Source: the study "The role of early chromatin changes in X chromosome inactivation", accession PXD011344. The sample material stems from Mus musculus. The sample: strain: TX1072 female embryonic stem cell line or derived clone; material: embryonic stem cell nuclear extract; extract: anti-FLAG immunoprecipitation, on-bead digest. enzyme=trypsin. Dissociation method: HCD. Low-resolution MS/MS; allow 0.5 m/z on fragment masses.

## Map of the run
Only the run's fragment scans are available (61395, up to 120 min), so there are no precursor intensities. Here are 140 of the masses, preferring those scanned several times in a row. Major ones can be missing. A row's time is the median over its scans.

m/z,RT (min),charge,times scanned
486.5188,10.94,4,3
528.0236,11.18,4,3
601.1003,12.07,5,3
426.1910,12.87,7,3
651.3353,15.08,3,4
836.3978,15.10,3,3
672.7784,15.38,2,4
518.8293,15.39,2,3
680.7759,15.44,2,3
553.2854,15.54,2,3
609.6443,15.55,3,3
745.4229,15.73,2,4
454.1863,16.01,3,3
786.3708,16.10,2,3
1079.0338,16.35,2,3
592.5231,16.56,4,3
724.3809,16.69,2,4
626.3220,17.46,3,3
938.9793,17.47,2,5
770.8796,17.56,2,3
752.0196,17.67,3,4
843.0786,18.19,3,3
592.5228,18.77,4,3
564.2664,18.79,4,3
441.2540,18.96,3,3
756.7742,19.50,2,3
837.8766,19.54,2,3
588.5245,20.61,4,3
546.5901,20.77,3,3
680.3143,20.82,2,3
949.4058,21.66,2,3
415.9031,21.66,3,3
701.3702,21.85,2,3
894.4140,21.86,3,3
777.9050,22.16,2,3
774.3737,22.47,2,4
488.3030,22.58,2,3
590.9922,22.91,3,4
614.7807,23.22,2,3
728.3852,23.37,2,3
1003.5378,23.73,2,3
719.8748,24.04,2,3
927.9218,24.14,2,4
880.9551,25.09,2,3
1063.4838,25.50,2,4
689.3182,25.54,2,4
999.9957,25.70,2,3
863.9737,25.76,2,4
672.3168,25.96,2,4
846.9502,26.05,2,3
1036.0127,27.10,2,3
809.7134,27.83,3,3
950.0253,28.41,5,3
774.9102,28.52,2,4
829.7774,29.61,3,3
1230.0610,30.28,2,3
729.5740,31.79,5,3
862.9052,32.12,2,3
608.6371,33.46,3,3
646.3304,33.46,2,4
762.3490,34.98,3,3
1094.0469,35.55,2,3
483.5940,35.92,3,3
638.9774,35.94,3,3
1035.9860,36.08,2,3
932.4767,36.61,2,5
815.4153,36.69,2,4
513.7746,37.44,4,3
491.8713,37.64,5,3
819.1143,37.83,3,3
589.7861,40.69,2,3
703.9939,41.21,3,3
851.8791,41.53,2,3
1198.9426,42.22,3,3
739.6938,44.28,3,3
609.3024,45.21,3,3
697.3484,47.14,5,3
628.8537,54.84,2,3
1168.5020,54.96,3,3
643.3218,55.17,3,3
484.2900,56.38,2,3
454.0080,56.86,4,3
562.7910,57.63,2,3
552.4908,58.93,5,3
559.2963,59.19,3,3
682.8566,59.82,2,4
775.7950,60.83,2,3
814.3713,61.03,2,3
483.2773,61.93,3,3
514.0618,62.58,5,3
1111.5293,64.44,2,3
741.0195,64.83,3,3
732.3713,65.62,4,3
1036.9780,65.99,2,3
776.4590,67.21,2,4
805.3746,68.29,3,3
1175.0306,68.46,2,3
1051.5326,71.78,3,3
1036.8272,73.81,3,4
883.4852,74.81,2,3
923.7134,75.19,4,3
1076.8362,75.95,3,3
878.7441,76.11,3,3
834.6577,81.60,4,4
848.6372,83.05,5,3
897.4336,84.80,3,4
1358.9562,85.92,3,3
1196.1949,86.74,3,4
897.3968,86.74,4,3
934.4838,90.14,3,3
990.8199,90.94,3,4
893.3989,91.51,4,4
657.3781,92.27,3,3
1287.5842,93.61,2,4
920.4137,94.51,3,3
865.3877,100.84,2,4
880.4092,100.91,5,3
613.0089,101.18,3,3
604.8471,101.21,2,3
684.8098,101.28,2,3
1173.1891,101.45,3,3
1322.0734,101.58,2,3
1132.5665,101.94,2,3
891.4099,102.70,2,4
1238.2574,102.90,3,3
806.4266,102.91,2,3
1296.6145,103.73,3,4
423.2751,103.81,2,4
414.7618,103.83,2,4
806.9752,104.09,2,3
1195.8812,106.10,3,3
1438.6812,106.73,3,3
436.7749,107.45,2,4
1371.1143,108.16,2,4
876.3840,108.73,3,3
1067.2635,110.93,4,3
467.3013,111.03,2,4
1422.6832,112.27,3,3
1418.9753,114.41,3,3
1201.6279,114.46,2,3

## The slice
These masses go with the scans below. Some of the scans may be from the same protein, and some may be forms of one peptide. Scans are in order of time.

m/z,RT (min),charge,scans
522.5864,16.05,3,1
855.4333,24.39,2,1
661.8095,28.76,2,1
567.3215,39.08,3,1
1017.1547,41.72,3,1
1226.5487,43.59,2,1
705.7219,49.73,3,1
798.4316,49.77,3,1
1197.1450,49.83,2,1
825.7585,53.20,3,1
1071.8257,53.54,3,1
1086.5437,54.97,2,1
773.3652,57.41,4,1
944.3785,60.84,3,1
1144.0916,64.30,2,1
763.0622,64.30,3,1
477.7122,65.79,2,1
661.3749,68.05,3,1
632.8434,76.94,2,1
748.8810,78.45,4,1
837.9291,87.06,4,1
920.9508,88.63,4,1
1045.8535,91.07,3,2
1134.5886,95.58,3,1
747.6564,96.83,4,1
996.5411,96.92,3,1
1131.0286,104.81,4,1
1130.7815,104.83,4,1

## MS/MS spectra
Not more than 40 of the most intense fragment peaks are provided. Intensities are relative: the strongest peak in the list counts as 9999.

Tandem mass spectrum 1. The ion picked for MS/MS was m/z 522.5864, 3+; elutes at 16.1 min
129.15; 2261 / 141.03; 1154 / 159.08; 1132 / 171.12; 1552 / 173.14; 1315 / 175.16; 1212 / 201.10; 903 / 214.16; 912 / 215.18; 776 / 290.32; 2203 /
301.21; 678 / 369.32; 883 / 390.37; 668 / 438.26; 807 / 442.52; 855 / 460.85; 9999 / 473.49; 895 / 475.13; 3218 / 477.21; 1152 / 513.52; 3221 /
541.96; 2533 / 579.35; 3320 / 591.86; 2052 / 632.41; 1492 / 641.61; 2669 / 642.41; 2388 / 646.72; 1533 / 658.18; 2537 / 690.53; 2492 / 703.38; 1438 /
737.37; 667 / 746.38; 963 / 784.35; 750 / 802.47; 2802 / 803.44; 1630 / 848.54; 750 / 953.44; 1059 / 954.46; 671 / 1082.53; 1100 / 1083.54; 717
Ion assignments: 175.16: y1 | 390.37: y3 | 737.37: y6 | 369.32: y6++ | 953.44: y8 | 477.21: y8++ | 1082.53: y9 | 541.96: y9++ | 690.53: y12++ | 460.85: y12+++ | 848.54: y7-H2O | 159.08: a2 | 954.46: y8 iso1 | 1083.54: y9 iso1
Likeliest peptide: ADPTVESEEAFKSR - almost certain

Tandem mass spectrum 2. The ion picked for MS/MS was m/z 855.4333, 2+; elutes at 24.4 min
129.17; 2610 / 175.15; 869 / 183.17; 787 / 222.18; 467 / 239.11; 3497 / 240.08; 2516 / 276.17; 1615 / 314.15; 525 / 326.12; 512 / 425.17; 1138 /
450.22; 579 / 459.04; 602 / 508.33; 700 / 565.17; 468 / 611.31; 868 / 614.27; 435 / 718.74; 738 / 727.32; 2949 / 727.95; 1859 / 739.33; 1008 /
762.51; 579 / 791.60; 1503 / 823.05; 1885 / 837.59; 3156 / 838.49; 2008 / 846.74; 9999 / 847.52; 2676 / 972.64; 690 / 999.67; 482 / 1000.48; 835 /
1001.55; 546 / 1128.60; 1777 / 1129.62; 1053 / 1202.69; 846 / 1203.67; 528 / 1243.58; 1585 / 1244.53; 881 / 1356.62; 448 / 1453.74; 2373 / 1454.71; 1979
Ion assignments: 175.15: y1 | 425.17: y3 | 611.31: y5 | 739.33: y6 | 1000.48: y8 | 1128.60: y9 | 1243.58: y10 | 1356.62: y11 | 1453.74: y12 | 727.32: y12++ | 791.60: y13++ | 239.11: b2-H2O | 450.22: b4-NH3 | 326.12: a3 | 846.74: precursor-H2O++ | 1001.55: y8 iso1 | 1129.62: y9 iso1 | 1244.53: y10 iso1 | 1454.71: y12 iso1
Likeliest peptide: QKPIDQNFQSVSYR - almost certain

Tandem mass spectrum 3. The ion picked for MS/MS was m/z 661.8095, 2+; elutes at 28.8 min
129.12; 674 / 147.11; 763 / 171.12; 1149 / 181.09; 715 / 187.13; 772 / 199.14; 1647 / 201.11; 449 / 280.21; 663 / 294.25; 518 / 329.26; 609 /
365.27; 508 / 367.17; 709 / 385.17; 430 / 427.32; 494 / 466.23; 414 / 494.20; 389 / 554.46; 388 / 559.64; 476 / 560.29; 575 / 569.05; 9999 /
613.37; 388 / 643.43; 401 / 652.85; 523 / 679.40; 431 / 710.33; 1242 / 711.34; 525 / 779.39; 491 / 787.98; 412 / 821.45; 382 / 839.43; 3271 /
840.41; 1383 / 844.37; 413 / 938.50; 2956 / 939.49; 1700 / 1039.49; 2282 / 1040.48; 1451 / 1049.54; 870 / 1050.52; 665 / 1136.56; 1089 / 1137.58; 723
Relative to scan 1, the neutral mass is about 243.13 Da lighter. Moved by the same mass, divided by the ion's charge: scan 1's y3 to 147.11 (y1 here), y6 to 494.20 (y4 here), y8 to 710.33 (y6 here), y9 to 839.43 (y7 here), y12++ to 569.05 (y10++ here).
Ion assignments: 147.11: y1 | 294.25: y2 | 365.27: y3 | 494.20: y4 | 710.33: y6 | 839.43: y7 | 938.50: y8 | 1039.49: y9 | 1136.56: y10 | 569.05: y10++ | 187.13: b2 | 385.17: b4 | 613.37: b6 | 129.12: y1-H2O | 821.45: y7-H2O | 367.17: b4-H2O | 466.23: b5-H2O | 652.85: precursor-H2O++ | 711.34: y6 iso1 | 840.41: y7 iso1 | 939.49: y8 iso1 | 1040.48: y9 iso1 | 1137.58: y10 iso1
Likeliest peptide: ADPTVESEEAFK - almost certain

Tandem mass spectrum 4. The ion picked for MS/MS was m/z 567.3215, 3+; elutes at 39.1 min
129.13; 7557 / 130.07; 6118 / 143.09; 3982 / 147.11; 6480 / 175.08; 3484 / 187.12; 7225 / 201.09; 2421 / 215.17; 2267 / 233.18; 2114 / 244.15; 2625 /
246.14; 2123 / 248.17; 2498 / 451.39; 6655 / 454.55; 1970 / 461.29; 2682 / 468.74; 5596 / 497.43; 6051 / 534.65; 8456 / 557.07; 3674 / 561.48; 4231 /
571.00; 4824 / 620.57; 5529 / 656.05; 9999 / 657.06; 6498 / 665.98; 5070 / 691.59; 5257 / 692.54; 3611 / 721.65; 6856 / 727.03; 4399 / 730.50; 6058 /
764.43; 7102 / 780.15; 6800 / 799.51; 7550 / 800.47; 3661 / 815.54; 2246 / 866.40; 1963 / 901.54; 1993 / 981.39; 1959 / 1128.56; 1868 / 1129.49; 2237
Ion assignments: 147.11: y1 | 248.17: y2 | 461.29: y5 | 764.43: y8 | 901.54: y9 | 451.39: y9++ | 799.51: b7 | 468.74: b8++ | 497.43: b9++ | 571.00: b10++ | 620.57: b11++ | 656.05: b12++ | 691.59: b13++ | 727.03: b14++ | 129.13: y1-H2O | 561.48: precursor-H2O+++ | 800.47: b7 iso1
Likeliest peptide: LRSLESLHGFVAAATK - almost certain

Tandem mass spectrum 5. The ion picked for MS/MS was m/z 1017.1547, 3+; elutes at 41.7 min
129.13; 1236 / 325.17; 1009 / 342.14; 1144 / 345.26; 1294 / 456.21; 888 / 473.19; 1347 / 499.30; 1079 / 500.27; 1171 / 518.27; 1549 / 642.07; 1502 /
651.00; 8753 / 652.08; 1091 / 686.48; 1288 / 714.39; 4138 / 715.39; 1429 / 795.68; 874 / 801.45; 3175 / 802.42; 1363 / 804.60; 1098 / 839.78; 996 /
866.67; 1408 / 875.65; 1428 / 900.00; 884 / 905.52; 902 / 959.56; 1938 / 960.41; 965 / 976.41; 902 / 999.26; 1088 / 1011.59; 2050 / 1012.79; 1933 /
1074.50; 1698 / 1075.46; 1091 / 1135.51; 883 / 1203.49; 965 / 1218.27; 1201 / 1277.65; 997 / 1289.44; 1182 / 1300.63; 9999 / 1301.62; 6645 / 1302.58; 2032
Ion assignments: 518.27: y4 | 714.39: y6 | 801.45: y7 | 959.56: y9 | 1074.50: y10 | 1203.49: y11 | 1300.63: y12 | 651.00: y12++ | 686.48: y13++ | 1289.44: y25++ | 345.26: b3 | 473.19: b4 | 804.60: b15++ | 839.78: b16++ | 875.65: b17++ | 500.27: y4-H2O | 456.21: b4-NH3 | 866.67: b17-H2O++ | 715.39: y6 iso1 | 802.42: y7 iso1 | 960.41: y9 iso1 | 1075.46: y10 iso1 | 1301.62: y12 iso1
Likeliest peptide: QSEQPVKPVGPVMDDAAPEDSASPVSQQR - highly likely

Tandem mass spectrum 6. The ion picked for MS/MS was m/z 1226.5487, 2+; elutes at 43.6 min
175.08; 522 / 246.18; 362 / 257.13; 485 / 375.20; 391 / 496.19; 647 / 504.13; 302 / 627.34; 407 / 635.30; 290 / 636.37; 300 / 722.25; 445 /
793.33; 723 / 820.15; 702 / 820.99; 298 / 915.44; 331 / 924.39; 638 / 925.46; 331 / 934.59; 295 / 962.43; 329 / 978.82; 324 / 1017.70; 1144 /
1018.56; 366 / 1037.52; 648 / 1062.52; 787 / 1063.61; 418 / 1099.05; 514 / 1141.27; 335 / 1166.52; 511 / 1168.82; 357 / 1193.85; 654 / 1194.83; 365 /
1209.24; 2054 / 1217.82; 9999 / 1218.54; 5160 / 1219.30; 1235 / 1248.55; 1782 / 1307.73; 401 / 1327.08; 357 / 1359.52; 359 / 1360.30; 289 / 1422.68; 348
Ion assignments: 175.08: y1 | 246.18: y2 | 375.20: y3 | 504.13: y4 | 635.30: y5 | 722.25: y6 | 793.33: y7 | 924.39: y8 | 1037.52: y9 | 1166.52: y10 | 1422.68: y12 | 257.13: b2 | 496.19: b4-NH3 | 627.34: b5-NH3 | 1217.82: precursor-H2O++ | 925.46: y8 iso1
Likeliest peptide: QQQQMEQEKQELMASMEEAR - almost certain

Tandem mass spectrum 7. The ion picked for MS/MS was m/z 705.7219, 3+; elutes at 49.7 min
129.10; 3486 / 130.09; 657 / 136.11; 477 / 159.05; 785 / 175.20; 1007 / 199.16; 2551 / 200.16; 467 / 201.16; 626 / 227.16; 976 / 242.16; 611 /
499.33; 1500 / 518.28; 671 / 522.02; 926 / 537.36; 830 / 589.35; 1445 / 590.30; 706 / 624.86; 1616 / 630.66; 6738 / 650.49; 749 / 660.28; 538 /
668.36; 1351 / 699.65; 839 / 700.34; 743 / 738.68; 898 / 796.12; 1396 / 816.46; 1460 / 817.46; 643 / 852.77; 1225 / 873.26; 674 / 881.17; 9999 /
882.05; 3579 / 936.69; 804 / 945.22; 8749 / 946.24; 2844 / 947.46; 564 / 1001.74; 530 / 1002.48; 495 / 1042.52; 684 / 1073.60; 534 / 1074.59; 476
Ion assignments: 175.20: y1 | 518.28: y4 | 589.35: y5 | 816.46: y7 | 1042.52: y9 | 522.02: y9++ | 660.28: y11++ | 738.68: y12++ | 796.12: y13++ | 852.77: y14++ | 881.17: y15++ | 945.22: y16++ | 630.66: y16+++ | 1001.74: y17++ | 668.36: y17+++ | 227.16: b2 | 1073.60: b9 | 537.36: b9++ | 650.49: b11++ | 199.16: a2 | 136.11: Y immonium | 590.30: y5 iso1 | 817.46: y7 iso1
Likeliest peptide: LLKGIDRYNPENLATLER - almost certain

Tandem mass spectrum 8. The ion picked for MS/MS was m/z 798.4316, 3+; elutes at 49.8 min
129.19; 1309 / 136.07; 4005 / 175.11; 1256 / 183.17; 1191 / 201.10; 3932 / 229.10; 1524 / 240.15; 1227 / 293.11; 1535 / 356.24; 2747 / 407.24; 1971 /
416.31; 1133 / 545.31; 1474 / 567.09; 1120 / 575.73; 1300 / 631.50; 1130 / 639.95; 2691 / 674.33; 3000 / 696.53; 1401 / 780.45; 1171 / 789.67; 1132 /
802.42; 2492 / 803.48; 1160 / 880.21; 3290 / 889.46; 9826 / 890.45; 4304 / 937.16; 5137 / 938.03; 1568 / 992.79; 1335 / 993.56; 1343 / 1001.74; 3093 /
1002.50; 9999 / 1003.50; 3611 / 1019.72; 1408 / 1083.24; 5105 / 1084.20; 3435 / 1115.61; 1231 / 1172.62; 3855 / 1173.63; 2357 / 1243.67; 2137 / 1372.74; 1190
Ion assignments: 175.11: y1 | 416.31: y3 | 545.31: y4 | 674.33: y5 | 802.42: y6 | 889.46: y7 | 1002.50: y8 | 1115.61: y9 | 1172.62: y10 | 1243.67: y11 | 1372.74: y12 | 1019.72: y18++ | 129.19: b2++ | 356.24: b3 | 780.45: b7 | 575.73: b10++ | 639.95: b12++ | 696.53: b13++ | 240.15: b2-NH3 | 567.09: b10-H2O++ | 229.10: a2 | 993.56: a9 | 803.48: y6 iso1 | 890.45: y7 iso1 | 1003.50: y8 iso1 | 1173.63: y10 iso1
Likeliest peptide: QKVPAQQLQEAGILSQEELQR - almost certain

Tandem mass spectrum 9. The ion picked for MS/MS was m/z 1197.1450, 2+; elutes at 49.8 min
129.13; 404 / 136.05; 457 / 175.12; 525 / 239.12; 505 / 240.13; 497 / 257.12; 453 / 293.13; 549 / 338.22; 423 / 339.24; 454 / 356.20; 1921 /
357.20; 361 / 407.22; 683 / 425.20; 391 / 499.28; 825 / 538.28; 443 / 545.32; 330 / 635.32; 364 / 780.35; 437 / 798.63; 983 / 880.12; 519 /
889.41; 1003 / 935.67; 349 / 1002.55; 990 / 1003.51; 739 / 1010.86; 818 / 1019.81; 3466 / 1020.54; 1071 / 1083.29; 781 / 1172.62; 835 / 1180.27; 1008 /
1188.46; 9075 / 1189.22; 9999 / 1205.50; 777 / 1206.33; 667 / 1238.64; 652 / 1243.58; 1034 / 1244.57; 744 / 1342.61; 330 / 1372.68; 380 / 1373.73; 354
Same neutral mass as scan 8, in a different charge state and at about the same time. Shared peaks include scan 8's y1, y4, y7, y8, y10, y11, y12 and y18++.
Ion assignments: 175.12: y1 | 545.32: y4 | 889.41: y7 | 1002.55: y8 | 1172.62: y10 | 1243.58: y11 | 1372.68: y12 | 935.67: y16++ | 1019.81: y18++ | 257.12: b2 | 356.20: b3 | 780.35: b7 | 798.63: y14-H2O++ | 239.12: b2-H2O | 338.22: b3-H2O | 339.24: b3-NH3 | 635.32: b6-NH3 | 425.20: a4 | 1188.46: precursor-H2O++ | 357.20: b3 iso1 | 1244.57: y11 iso1
Likeliest peptide: QKVPAQQLQEAGILSQEELQR - almost certain

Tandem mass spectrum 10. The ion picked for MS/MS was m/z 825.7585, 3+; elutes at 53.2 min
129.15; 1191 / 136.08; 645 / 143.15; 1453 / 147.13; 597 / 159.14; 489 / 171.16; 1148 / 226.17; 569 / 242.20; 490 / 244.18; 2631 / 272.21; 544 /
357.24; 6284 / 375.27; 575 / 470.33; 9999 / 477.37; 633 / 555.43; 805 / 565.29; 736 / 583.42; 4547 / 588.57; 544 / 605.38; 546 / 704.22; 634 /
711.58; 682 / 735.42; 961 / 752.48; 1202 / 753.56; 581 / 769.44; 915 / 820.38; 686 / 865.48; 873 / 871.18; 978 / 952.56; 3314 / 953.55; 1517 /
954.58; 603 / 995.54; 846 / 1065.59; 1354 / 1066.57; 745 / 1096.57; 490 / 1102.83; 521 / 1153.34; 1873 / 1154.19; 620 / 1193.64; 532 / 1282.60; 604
Ion assignments: 147.13: y1 | 477.37: y4 | 605.38: y5 | 752.48: y6 | 865.48: y7 | 952.56: y8 | 1065.59: y9 | 871.18: y15++ | 1102.83: y19++ | 1153.34: y20++ | 769.44: y20+++ | 171.16: b2 | 272.21: b3 | 735.42: b7 | 995.54: b9 | 1096.57: b10 | 1282.60: b12 | 129.15: y1-H2O | 143.15: a2 | 244.18: a3 | 136.08: Y immonium | 753.56: y6 iso1 | 953.55: y8 iso1 | 1066.57: y9 iso1
Likeliest peptide: AVTGYKDPYTGEQISLFQAMKK - almost certain

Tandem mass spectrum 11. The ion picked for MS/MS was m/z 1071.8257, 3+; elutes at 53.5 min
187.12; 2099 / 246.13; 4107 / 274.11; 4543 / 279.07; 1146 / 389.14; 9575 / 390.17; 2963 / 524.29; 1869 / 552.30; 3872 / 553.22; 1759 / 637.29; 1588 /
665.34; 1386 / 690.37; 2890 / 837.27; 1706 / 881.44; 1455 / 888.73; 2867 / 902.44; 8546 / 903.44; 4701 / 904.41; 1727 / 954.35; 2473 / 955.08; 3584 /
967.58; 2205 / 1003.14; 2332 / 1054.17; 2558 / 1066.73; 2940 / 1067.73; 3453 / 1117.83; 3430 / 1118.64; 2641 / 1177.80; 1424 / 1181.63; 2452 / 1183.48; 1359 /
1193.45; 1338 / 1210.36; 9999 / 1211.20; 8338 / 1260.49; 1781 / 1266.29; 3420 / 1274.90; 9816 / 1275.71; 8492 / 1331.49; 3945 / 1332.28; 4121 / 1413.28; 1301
Ion assignments: 690.37: y6 | 902.44: y8 | 881.44: y16++ | 967.58: y18++ | 1003.14: y19++ | 1067.73: y20++ | 1117.83: y21++ | 1210.36: y23++ | 1274.90: y24++ | 1331.49: y25++ | 1413.28: y26++ | 274.11: b2 | 389.14: b3 | 552.30: b4 | 665.34: b5 | 246.13: a2 | 524.29: a4 | 637.29: a5 | 390.17: b3 iso1 | 553.22: b4 iso1 | 903.44: y8 iso1
Likeliest peptide: SWDYIEGQTEATATVNSESQ[Deamidated]IPDSNGERK - less likely; else SWDYIEGQTEATATVN[Deamidated]SESQIPDSNGERK - less likely; else SWDYIEGQTEATATVNSESQIPDSN[Deamidated]GERK - less likely
Positional isomers that this scan does not fully resolve.

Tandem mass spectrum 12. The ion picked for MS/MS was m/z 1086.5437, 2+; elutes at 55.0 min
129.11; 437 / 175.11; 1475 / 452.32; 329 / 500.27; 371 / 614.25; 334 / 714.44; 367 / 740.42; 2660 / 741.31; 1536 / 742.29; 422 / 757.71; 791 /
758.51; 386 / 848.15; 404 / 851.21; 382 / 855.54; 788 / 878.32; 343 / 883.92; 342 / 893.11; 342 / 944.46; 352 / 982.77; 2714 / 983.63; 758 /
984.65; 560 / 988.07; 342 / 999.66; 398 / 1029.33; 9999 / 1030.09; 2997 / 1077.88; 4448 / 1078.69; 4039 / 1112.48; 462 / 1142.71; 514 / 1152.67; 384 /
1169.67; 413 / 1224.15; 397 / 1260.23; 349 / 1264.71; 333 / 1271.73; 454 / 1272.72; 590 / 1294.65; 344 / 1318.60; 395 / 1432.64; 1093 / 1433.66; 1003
Ion assignments: 175.11: y1 | 740.42: y6 | 855.54: y7 | 1112.48: y9 | 1029.33: y18++ | 1432.64: b13 | 999.66: b18++ | 1077.88: precursor-H2O++ | 741.31: y6 iso1 | 1433.66: b13 iso1
Likeliest peptide: DGTGVVEFVRKEDMTYAVR - highly likely

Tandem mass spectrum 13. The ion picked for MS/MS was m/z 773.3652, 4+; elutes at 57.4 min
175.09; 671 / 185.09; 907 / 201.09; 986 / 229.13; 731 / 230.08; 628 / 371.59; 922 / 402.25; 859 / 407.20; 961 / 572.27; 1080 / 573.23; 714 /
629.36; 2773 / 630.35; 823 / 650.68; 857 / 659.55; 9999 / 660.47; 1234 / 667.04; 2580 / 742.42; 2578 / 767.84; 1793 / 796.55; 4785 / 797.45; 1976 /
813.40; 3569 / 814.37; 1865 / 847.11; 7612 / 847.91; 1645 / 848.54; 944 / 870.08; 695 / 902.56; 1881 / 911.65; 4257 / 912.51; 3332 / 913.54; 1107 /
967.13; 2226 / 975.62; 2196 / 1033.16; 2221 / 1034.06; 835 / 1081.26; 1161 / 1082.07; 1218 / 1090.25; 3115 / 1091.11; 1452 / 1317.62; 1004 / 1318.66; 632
Ion assignments: 175.09: y1 | 402.25: y3 | 667.04: y11++ | 767.84: y13++ | 796.55: y14++ | 847.11: y15++ | 911.65: y16++ | 975.62: y17++ | 650.68: y17+++ | 1033.16: y18++ | 1090.25: y19++ | 629.36: b5 | 742.42: b6 | 371.59: b6++ | 813.40: b7 | 407.20: b7++ | 902.56: y16-H2O++ | 1081.26: y19-H2O++ | 630.35: b5 iso1 | 814.37: b7 iso1
Likeliest peptide: HQSYILAVNDQETGSDTTCWLPNDARR - almost certain

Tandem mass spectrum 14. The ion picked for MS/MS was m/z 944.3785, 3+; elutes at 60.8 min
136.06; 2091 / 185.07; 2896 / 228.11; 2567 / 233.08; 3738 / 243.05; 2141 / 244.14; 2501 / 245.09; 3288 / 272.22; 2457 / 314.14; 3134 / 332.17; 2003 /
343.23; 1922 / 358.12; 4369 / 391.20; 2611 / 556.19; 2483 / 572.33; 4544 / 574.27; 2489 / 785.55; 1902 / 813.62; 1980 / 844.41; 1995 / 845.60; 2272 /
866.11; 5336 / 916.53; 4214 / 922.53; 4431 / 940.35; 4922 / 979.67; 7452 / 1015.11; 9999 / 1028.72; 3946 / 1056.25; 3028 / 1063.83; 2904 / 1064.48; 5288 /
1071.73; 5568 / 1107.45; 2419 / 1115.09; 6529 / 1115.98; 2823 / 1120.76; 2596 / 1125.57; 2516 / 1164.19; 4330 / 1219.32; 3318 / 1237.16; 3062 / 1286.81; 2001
Ion assignments: 332.17: y3 | 1125.57: y9 | 1028.72: y16++ | 1063.83: y17++ | 1120.76: y18++ | 1164.19: y19++ | 314.14: y3-H2O | 1107.45: y9-H2O | 866.11: y14-H3PO4++ | 922.53: y15-H3PO4++ | 979.67: y16-H3PO4++ | 1015.11: y17-H3PO4++ | 1071.73: y18-H3PO4++ | 1115.09: y19-H3PO4++ | 1237.16: y21-H3PO4++ | 243.05: b2-H2O | 358.12: b3-H2O | 574.27: b5-H2O | 233.08: a2 | 136.06: Y immonium
Likeliest peptide: EMDESLANLS[Phospho]EDEYYSEEERNAK - about even; else EMDESLANLSEDEYYS[Phospho]EEERNAK - less likely
Positional isomers that this scan does not fully resolve.

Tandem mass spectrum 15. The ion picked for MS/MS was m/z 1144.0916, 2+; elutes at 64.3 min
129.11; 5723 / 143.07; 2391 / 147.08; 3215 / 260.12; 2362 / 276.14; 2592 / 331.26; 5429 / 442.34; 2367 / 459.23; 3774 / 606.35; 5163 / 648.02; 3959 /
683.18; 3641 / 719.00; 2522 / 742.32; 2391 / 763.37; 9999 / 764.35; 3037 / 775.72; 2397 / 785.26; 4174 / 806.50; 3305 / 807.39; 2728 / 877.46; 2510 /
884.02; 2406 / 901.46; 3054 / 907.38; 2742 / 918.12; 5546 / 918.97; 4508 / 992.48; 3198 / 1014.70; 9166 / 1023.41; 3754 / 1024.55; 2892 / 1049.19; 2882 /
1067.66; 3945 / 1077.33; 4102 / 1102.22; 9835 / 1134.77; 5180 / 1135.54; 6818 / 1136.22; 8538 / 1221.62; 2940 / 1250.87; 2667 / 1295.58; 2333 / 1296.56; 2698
Ion assignments: 147.08: y1 | 260.12: y2 | 331.26: y3 | 459.23: y4 | 606.35: y5 | 806.50: y7 | 992.48: y9 | 763.37: b7 | 1023.41: b9 | 1295.58: b12 | 1014.70: b19++ | 129.11: y1-H2O | 143.07: a2 | 1135.54: precursor-H2O++ | 764.35: b7 iso1 | 1024.55: b9 iso1
Likeliest peptide: AVTGYRDPYSGQSVSLFQALK - almost certain

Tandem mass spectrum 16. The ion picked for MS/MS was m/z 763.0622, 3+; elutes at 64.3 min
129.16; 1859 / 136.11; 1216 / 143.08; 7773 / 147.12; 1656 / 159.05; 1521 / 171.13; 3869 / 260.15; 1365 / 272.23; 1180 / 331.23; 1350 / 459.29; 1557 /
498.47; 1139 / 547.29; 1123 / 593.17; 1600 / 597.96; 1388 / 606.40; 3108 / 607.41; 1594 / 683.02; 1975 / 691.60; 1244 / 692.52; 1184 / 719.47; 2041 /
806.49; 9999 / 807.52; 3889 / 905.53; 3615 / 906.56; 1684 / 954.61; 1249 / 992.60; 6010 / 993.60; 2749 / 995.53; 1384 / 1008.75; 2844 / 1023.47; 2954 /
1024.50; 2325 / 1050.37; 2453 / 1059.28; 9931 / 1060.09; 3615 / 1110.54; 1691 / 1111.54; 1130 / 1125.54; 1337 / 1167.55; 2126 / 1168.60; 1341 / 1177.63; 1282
The same neutral mass as scan 15, at another charge and at about the same time. Recurring here: scan 15's b9, y1, y2, y3, y4, y5, y7 and y9.
Ion assignments: 147.12: y1 | 260.15: y2 | 331.23: y3 | 459.29: y4 | 606.40: y5 | 719.47: y6 | 806.49: y7 | 905.53: y8 | 992.60: y9 | 1177.63: y11 | 1008.75: y18++ | 1059.28: y19++ | 171.13: b2 | 272.23: b3 | 1023.47: b9 | 1110.54: b10 | 1167.55: b11 | 129.16: y1-H2O | 683.02: b13-H2O++ | 143.08: a2 | 995.53: a9 | 136.11: Y immonium | 607.41: y5 iso1 | 807.52: y7 iso1 | 906.56: y8 iso1 | 993.60: y9 iso1 | 1024.50: b9 iso1 | 1111.54: b10 iso1 | 1168.60: b11 iso1
Likeliest peptide: AVTGYRDPYSGQSVSLFQALK - almost certain

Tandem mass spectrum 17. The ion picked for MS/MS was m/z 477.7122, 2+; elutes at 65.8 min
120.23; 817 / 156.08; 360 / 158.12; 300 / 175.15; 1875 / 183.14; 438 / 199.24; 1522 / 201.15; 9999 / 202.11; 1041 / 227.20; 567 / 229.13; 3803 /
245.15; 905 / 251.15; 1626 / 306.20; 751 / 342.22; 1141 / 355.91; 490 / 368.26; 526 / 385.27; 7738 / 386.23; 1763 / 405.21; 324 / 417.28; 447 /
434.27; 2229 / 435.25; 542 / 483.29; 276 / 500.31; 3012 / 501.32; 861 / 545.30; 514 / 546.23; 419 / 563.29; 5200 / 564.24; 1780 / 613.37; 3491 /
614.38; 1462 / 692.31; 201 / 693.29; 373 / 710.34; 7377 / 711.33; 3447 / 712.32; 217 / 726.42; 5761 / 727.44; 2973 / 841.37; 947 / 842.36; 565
Ion assignments: 175.15: y1 | 306.20: y2 | 434.27: y3 | 563.29: y4 | 710.34: y5 | 355.91: y5++ | 841.37: y6 | 245.15: b2 | 158.12: y1-NH3 | 417.28: y3-NH3 | 545.30: y4-H2O | 692.31: y5-H2O | 693.29: y5-NH3 | 227.20: b2-H2O | 120.23: F immonium | 435.25: y3 iso1 | 564.24: y4 iso1 | 711.33: y5 iso1 | 842.36: y6 iso1
Likeliest peptide: [Acetyl]-AMFEQMR - almost certain

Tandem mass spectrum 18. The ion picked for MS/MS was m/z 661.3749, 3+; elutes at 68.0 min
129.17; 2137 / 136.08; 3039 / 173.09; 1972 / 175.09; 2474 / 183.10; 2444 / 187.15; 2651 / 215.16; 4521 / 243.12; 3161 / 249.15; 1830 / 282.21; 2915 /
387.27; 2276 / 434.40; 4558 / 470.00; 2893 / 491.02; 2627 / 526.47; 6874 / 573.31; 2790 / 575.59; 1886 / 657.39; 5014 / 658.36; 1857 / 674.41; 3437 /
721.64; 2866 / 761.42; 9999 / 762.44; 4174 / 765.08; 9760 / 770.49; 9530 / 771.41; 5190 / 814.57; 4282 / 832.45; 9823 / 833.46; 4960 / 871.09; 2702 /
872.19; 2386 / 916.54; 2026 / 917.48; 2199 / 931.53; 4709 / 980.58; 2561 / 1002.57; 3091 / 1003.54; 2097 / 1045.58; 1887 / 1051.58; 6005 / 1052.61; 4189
Ion assignments: 175.09: y1 | 387.27: y3 | 573.31: y5 | 674.41: y6 | 761.42: y7 | 832.45: y8 | 931.53: y9 | 1002.57: y10 | 657.39: b6 | 770.49: b7 | 434.40: b8++ | 980.58: b9 | 491.02: b9++ | 1051.58: b10 | 526.47: b10++ | 658.36: b6 iso1 | 762.44: y7 iso1 | 771.41: b7 iso1 | 833.46: y8 iso1 | 1003.54: y10 iso1 | 1052.61: b10 iso1
Likeliest peptide: SRLGNELPLAVASTADLVR - almost certain

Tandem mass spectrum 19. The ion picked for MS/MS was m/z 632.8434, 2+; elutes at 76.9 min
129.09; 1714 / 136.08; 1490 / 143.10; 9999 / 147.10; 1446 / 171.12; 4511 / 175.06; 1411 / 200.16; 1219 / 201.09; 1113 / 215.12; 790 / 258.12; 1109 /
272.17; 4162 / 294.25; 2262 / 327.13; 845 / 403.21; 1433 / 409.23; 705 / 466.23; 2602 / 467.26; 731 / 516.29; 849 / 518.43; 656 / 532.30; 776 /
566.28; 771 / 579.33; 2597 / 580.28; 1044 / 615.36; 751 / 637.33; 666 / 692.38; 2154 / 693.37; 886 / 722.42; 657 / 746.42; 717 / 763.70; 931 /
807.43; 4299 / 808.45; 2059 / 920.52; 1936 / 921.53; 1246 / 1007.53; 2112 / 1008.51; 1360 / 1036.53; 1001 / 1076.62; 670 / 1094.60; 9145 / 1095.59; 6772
Ion assignments: 147.10: y1 | 294.25: y2 | 409.23: y3 | 466.23: y4 | 579.33: y5 | 692.38: y6 | 807.43: y7 | 920.52: y8 | 1007.53: y9 | 1094.60: y10 | 171.12: b2 | 258.12: b3 | 129.09: y1-H2O | 1076.62: y10-H2O | 327.13: b4-H2O | 143.10: a2 | 467.26: y4 iso1 | 580.28: y5 iso1 | 693.37: y6 iso1 | 808.45: y7 iso1 | 921.53: y8 iso1 | 1008.51: y9 iso1 | 1095.59: y10 iso1
Likeliest peptide: AVSSLDILGDFK - almost certain

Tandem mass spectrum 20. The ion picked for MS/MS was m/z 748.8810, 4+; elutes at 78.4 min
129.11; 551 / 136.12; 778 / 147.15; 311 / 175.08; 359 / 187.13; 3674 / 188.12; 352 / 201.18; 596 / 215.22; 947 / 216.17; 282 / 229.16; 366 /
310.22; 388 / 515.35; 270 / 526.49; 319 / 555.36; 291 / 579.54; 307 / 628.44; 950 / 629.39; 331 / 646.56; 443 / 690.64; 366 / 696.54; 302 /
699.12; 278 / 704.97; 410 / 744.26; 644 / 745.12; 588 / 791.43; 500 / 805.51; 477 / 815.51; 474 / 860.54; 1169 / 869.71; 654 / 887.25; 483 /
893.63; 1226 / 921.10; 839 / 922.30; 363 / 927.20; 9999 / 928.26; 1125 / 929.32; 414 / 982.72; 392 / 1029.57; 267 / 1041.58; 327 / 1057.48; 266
Ion assignments: 147.15: y1 | 310.22: y2 | 526.49: y8++ | 805.51: y13++ | 869.71: y14++ | 982.72: y16++ | 927.20: y23+++ | 215.22: b2 | 1029.57: b9 | 515.35: b9++ | 628.44: b11++ | 129.11: y1-H2O | 921.10: y23-H2O+++ | 187.13: a2 | 860.54: y14-H2O++ or y21+++ | 136.12: Y immonium
Likeliest peptide: TITVTRLEDLLQDAQDEKEQLNEYK - highly likely

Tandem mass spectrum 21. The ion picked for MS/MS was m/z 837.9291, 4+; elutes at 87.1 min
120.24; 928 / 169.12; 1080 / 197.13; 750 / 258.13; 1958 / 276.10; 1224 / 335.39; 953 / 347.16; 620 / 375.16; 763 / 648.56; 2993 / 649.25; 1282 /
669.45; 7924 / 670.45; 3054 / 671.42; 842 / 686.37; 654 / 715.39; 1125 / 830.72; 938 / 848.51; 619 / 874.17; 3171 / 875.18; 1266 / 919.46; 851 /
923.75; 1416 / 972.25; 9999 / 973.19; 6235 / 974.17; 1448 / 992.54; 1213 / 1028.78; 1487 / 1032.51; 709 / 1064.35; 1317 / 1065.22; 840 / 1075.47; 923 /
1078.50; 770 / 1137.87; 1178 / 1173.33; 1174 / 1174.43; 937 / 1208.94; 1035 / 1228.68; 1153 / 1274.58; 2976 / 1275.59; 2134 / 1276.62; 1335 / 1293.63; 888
Ion assignments: 669.45: y6 | 335.39: y6++ | 1032.51: y9 | 1228.68: y11 | 830.72: y15++ | 923.75: y17++ | 972.25: y18++ | 648.56: y18+++ | 1028.78: y19++ | 686.37: y19+++ | 1064.35: y20++ | 1137.87: y21++ | 1173.33: y22++ | 1208.94: y23++ | 992.54: y28+++ | 276.10: b3 | 375.16: b4 | 1075.47: b11 | 1293.63: b13 | 258.13: b3-H2O | 347.16: a4 | 874.17: y16++ or b18++ | 1274.58: b25-NH3++ or b25-H2O++ | 120.24: F immonium | 670.45: y6 iso1
Likeliest peptide: GSMVGPFQEAAFALPVSGMDKPVFTDPPVKTK - highly likely

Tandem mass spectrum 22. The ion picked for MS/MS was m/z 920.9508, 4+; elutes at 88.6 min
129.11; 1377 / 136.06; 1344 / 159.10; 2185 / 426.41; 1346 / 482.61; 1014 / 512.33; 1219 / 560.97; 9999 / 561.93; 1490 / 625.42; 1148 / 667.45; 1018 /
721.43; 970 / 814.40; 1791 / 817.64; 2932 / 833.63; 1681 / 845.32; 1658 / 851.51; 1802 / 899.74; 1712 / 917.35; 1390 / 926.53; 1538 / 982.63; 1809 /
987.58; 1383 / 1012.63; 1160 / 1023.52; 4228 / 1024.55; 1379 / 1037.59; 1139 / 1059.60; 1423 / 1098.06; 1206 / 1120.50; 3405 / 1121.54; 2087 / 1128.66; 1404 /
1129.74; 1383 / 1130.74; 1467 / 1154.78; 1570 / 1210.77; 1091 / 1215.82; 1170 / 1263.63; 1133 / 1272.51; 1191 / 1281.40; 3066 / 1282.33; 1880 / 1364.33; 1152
Ion assignments: 625.42: y5 | 926.53: y8 | 1023.52: y9 | 512.33: y9++ | 1120.50: y10 | 560.97: y10++ | 987.58: y26+++ | 721.43: b6 | 1281.40: b22++ | 136.06: Y immonium | 1024.55: y9 iso1 | 1121.54: y10 iso1
Likeliest peptide: EYDELAETQGKLEEKLQELEANPPSDVYLSSR - about even

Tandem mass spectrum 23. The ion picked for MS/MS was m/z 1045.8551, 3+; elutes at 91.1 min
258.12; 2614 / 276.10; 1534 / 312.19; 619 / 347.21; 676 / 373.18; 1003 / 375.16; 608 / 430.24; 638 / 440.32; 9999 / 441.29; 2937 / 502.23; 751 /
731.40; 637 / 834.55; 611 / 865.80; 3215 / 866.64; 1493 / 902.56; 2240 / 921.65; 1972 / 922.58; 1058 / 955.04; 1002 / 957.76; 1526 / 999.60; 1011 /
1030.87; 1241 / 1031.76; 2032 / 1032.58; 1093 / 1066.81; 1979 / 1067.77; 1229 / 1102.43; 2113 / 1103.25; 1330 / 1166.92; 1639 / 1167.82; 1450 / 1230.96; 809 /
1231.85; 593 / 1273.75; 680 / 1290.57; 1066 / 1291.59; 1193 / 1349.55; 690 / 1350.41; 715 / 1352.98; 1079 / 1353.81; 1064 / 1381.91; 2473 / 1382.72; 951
Compared with scan 21, this peptide measures about 213.14 Da lighter. Shared peaks include that scan's b3 and b4. Shifted by that mass, divided by the ion's charge: that scan's y18++ to 865.80 (y16++ here), y20++ to 957.76 (y18++ here), y21++ to 1030.87 (y19++ here), y22++ to 1066.81 (y20++ here), y23++ to 1102.43 (y21++ here).
Ion assignments: 440.32: y4 | 902.56: y8 | 999.60: y9 | 865.80: y16++ | 957.76: y18++ | 1030.87: y19++ | 1066.81: y20++ | 1102.43: y21++ | 1230.96: y23++ | 1352.98: y25++ | 276.10: b3 | 375.16: b4 | 1291.59: b25++ | 258.12: b3-H2O | 347.21: a4 | 1166.92: y22++ or b23++ | 441.29: y4 iso1
Likeliest peptide: GSMVGPFQEAAFALPVSGM[Oxidation]DKPVFTDPPVK - almost certain

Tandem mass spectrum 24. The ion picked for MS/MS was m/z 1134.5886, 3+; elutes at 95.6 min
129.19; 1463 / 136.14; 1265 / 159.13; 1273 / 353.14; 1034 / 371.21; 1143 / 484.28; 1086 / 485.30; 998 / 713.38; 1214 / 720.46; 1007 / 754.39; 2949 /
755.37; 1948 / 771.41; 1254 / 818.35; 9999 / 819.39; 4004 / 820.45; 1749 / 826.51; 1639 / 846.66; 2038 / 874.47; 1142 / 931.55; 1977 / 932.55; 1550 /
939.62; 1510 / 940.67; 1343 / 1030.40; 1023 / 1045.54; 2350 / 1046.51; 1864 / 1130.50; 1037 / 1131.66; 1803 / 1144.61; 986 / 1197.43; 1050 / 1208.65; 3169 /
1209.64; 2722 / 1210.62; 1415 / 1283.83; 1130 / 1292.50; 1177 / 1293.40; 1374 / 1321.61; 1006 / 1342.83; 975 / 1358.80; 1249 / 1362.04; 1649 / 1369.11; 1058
Ion assignments: none
Likeliest peptide: no reliable match

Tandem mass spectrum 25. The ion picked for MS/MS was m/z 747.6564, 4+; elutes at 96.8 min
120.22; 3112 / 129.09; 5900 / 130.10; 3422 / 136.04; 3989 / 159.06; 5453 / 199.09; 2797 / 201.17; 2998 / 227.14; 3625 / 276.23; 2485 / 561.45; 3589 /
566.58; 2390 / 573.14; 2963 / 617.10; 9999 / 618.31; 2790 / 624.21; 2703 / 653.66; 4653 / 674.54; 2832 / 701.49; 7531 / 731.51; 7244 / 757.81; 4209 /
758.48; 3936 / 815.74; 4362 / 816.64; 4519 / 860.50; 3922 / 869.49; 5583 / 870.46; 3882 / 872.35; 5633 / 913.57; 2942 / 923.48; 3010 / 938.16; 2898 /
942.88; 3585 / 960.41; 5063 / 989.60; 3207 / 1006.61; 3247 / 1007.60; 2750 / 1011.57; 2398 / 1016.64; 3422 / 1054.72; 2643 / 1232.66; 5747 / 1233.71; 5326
Ion assignments: 561.45: y5 | 674.54: y6 | 731.51: y7 | 1006.61: y9 | 1232.66: y11 | 617.10: y11++ | 869.49: b8 | 1016.64: b9 | 573.14: b10++ | 701.49: b12++ | 757.81: b13++ | 129.09: y1-H2O | 276.23: y2-H2O | 989.60: y9-NH3 | 913.57: y17-H2O++ | 120.22: F immonium | 870.46: b8 iso1 | 1233.71: y11 iso1
Likeliest peptide: VAATRQEIFQEQLAAVPEFQGLGPLFK - highly likely

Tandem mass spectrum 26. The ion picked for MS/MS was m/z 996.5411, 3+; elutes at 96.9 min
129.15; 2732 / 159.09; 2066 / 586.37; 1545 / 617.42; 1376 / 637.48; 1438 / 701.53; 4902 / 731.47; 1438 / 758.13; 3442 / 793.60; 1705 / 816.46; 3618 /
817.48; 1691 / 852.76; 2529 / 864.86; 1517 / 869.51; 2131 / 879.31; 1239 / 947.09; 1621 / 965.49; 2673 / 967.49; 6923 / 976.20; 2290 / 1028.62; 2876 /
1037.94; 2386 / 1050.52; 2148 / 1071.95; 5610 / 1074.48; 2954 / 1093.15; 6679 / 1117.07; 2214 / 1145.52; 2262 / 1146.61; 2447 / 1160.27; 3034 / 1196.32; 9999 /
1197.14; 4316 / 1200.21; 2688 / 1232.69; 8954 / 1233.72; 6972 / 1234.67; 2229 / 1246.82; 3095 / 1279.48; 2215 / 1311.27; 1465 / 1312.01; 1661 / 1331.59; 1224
Same neutral mass as scan 25, in a different charge state and at about the same time. Recurring here: scan 25's b8, b12++, b13++, y7 and y11.
Ion assignments: 731.47: y7 | 1232.69: y11 | 1331.59: y12 | 1117.07: y20++ | 869.51: b8 | 637.48: b11++ | 701.53: b12++ | 758.13: b13++ | 793.60: b14++ | 129.15: y1-H2O | 1233.72: y11 iso1
Likeliest peptide: VAATRQEIFQEQLAAVPEFQGLGPLFK - highly likely

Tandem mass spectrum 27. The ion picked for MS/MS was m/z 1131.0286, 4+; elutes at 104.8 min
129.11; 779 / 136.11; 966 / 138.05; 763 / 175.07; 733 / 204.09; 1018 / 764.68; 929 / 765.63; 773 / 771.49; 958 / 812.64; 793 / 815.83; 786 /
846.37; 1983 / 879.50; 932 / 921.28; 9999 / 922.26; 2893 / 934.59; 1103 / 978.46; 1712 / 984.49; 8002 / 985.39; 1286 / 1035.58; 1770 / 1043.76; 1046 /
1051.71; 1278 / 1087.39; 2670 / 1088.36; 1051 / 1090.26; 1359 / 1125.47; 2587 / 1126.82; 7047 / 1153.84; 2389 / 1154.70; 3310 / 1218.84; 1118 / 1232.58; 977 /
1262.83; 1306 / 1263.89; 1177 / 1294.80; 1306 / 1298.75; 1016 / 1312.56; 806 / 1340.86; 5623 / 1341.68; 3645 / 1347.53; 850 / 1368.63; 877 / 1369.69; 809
Ion assignments: 175.07: y1 | 771.49: y6 | 934.59: y7 | 1035.58: y8 | 1262.83: y10 | 815.83: y13++ | 921.28: y15++ | 812.64: y20+++ | 846.37: y21+++ | 984.49: y25+++ | 1051.71: y27+++ | 1340.86: b23++ | 1087.39: b28+++ | 978.46: y16++ or y25-H2O+++ | 1126.82: precursor-H2O++++ | 136.11: Y immonium | 1263.89: y10 iso1
Likeliest peptide: GYFDEEMN[Deamidated]RILSDPSDDTKGFFDPNTHENLTYLQLLER - less likely; else GYFDEEMNRILSDPSDDTKGFFDPNTHENLTYLQLLER at M+1 - less likely; else GYFDEEMNR[Deamidated]ILSDPSDDTKGFFDPNTHENLTYLQLLER - less likely

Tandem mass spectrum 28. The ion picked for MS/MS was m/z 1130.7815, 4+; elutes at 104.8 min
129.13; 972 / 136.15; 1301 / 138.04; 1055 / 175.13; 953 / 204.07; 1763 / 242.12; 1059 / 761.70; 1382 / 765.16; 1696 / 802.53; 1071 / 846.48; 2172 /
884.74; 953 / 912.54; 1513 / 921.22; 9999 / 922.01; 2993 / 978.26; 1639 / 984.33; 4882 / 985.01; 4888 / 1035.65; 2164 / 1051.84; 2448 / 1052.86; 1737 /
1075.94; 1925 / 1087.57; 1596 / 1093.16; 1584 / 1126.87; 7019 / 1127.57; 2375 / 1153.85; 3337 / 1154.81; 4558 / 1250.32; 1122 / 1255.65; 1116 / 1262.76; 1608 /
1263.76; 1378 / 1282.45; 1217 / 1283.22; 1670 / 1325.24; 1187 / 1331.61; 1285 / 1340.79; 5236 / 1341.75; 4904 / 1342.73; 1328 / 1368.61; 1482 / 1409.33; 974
Ion assignments: 175.13: y1 | 1035.65: y8 | 1262.76: y10 | 765.16: y12++ | 921.22: y15++ | 1153.85: y19++ | 846.48: y21+++ | 884.74: y22+++ | 984.33: y25+++ | 1255.65: b10 | 1368.61: b11 | 1283.22: b22++ | 1340.79: b23++ | 1331.61: b23-H2O++ | 136.15: Y immonium | 1263.76: y10 iso1
Likeliest peptide: GYFDEEMNRILSDPSDDTKGFFDPNTHENLTYLQLLER - highly likely

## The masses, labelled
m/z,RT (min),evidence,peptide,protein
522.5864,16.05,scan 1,ADPTVESEEAFKSR,Morf4l2
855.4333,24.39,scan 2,QKPIDQNFQSVSYR,Shroom4
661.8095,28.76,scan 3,ADPTVESEEAFK,Morf4l2
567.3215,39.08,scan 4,LRSLESLHGFVAAATK,Plec
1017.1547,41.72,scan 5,QSEQPVKPVGPVMDDAAPEDSASPVSQQR,Tp53bp1
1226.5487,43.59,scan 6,QQQQMEQEKQELMASMEEAR,Plec
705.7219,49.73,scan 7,LLKGIDRYNPENLATLER,Eif3k
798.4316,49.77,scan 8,QKVPAQQLQEAGILSQEELQR,Plec
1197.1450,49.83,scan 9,QKVPAQQLQEAGILSQEELQR,Plec
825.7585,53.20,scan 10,AVTGYKDPYTGEQISLFQAMKK,Plec
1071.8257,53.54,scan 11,SWDYIEGQTEATATVNSESQ[Deamidated]IPDSNGERK (only a guess),"Arhgap21, if the peptide is right"
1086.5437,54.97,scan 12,DGTGVVEFVRKEDMTYAVR,Srsf1
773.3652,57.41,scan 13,HQSYILAVNDQETGSDTTCWLPNDARR,Arhgap21
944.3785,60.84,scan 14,EMDESLANLS[Phospho]EDEYYSEEERNAK (only a guess),"Kdm1a, if the peptide is right"
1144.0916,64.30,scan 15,AVTGYRDPYSGQSVSLFQALK,Plec
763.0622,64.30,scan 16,AVTGYRDPYSGQSVSLFQALK,Plec
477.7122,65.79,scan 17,[Acetyl]-AMFEQMR,Eif3k
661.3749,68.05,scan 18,SRLGNELPLAVASTADLVR,Las1l
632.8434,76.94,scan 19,AVSSLDILGDFK,Shroom4
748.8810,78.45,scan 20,TITVTRLEDLLQDAQDEKEQLNEYK,Plec
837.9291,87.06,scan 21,GSMVGPFQEAAFALPVSGMDKPVFTDPPVKTK,Pin4
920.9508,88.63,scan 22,EYDELAETQGKLEEKLQELEANPPSDVYLSSR (uncertain),"Kdm1a, if the peptide is right"
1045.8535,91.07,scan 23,GSMVGPFQEAAFALPVSGM[Oxidation]DKPVFTDPPVK,Pin4
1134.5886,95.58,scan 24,unlabelled,-
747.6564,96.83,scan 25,VAATRQEIFQEQLAAVPEFQGLGPLFK,Copg1
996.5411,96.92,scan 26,VAATRQEIFQEQLAAVPEFQGLGPLFK,Copg1
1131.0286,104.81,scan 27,GYFDEEMN[Deamidated]RILSDPSDDTKGFFDPNTHENLTYLQLLER (only a guess),"Plec, if the peptide is right"
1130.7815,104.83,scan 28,GYFDEEMNRILSDPSDDTKGFFDPNTHENLTYLQLLER,Plec

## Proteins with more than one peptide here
- Scans 1 and 3: 2 peptides of Mortality factor 4-like protein 2 (Morf4l2, Q9R0Q4). These scans cover residues 105-118 of its 288 residues.
- Scans 2 and 19: 2 peptides of Protein Shroom4 (Shroom4, Q1W617). These scans cover residues 797-810 and 1008-1019 of its 1475 residues.
- Scans 4, 6, 8, 9, 10, 15, 16, 20 and 28: 7 peptides of Plectin (Plec, Q9QXS1). These scans cover residues 757-772, 899-923, 2682-2701, 2795-2815, 2917-2938, 2977-3014 and 3245-3265 of its 4691 residues. Scan 27 may belong here too.
- Scans 7 and 17: 2 peptides of Eukaryotic translation initiation factor 3 subunit K (Eif3k, Q9DBZ5). These scans cover residues 2-8 and 14-31 of its 218 residues.
- Scans 21 and 23: 2 peptides of Peptidyl-prolyl cis-trans isomerase NIMA-interacting 4 (Pin4, Q9CWW6). These scans cover residues 88-119 of its 131 residues.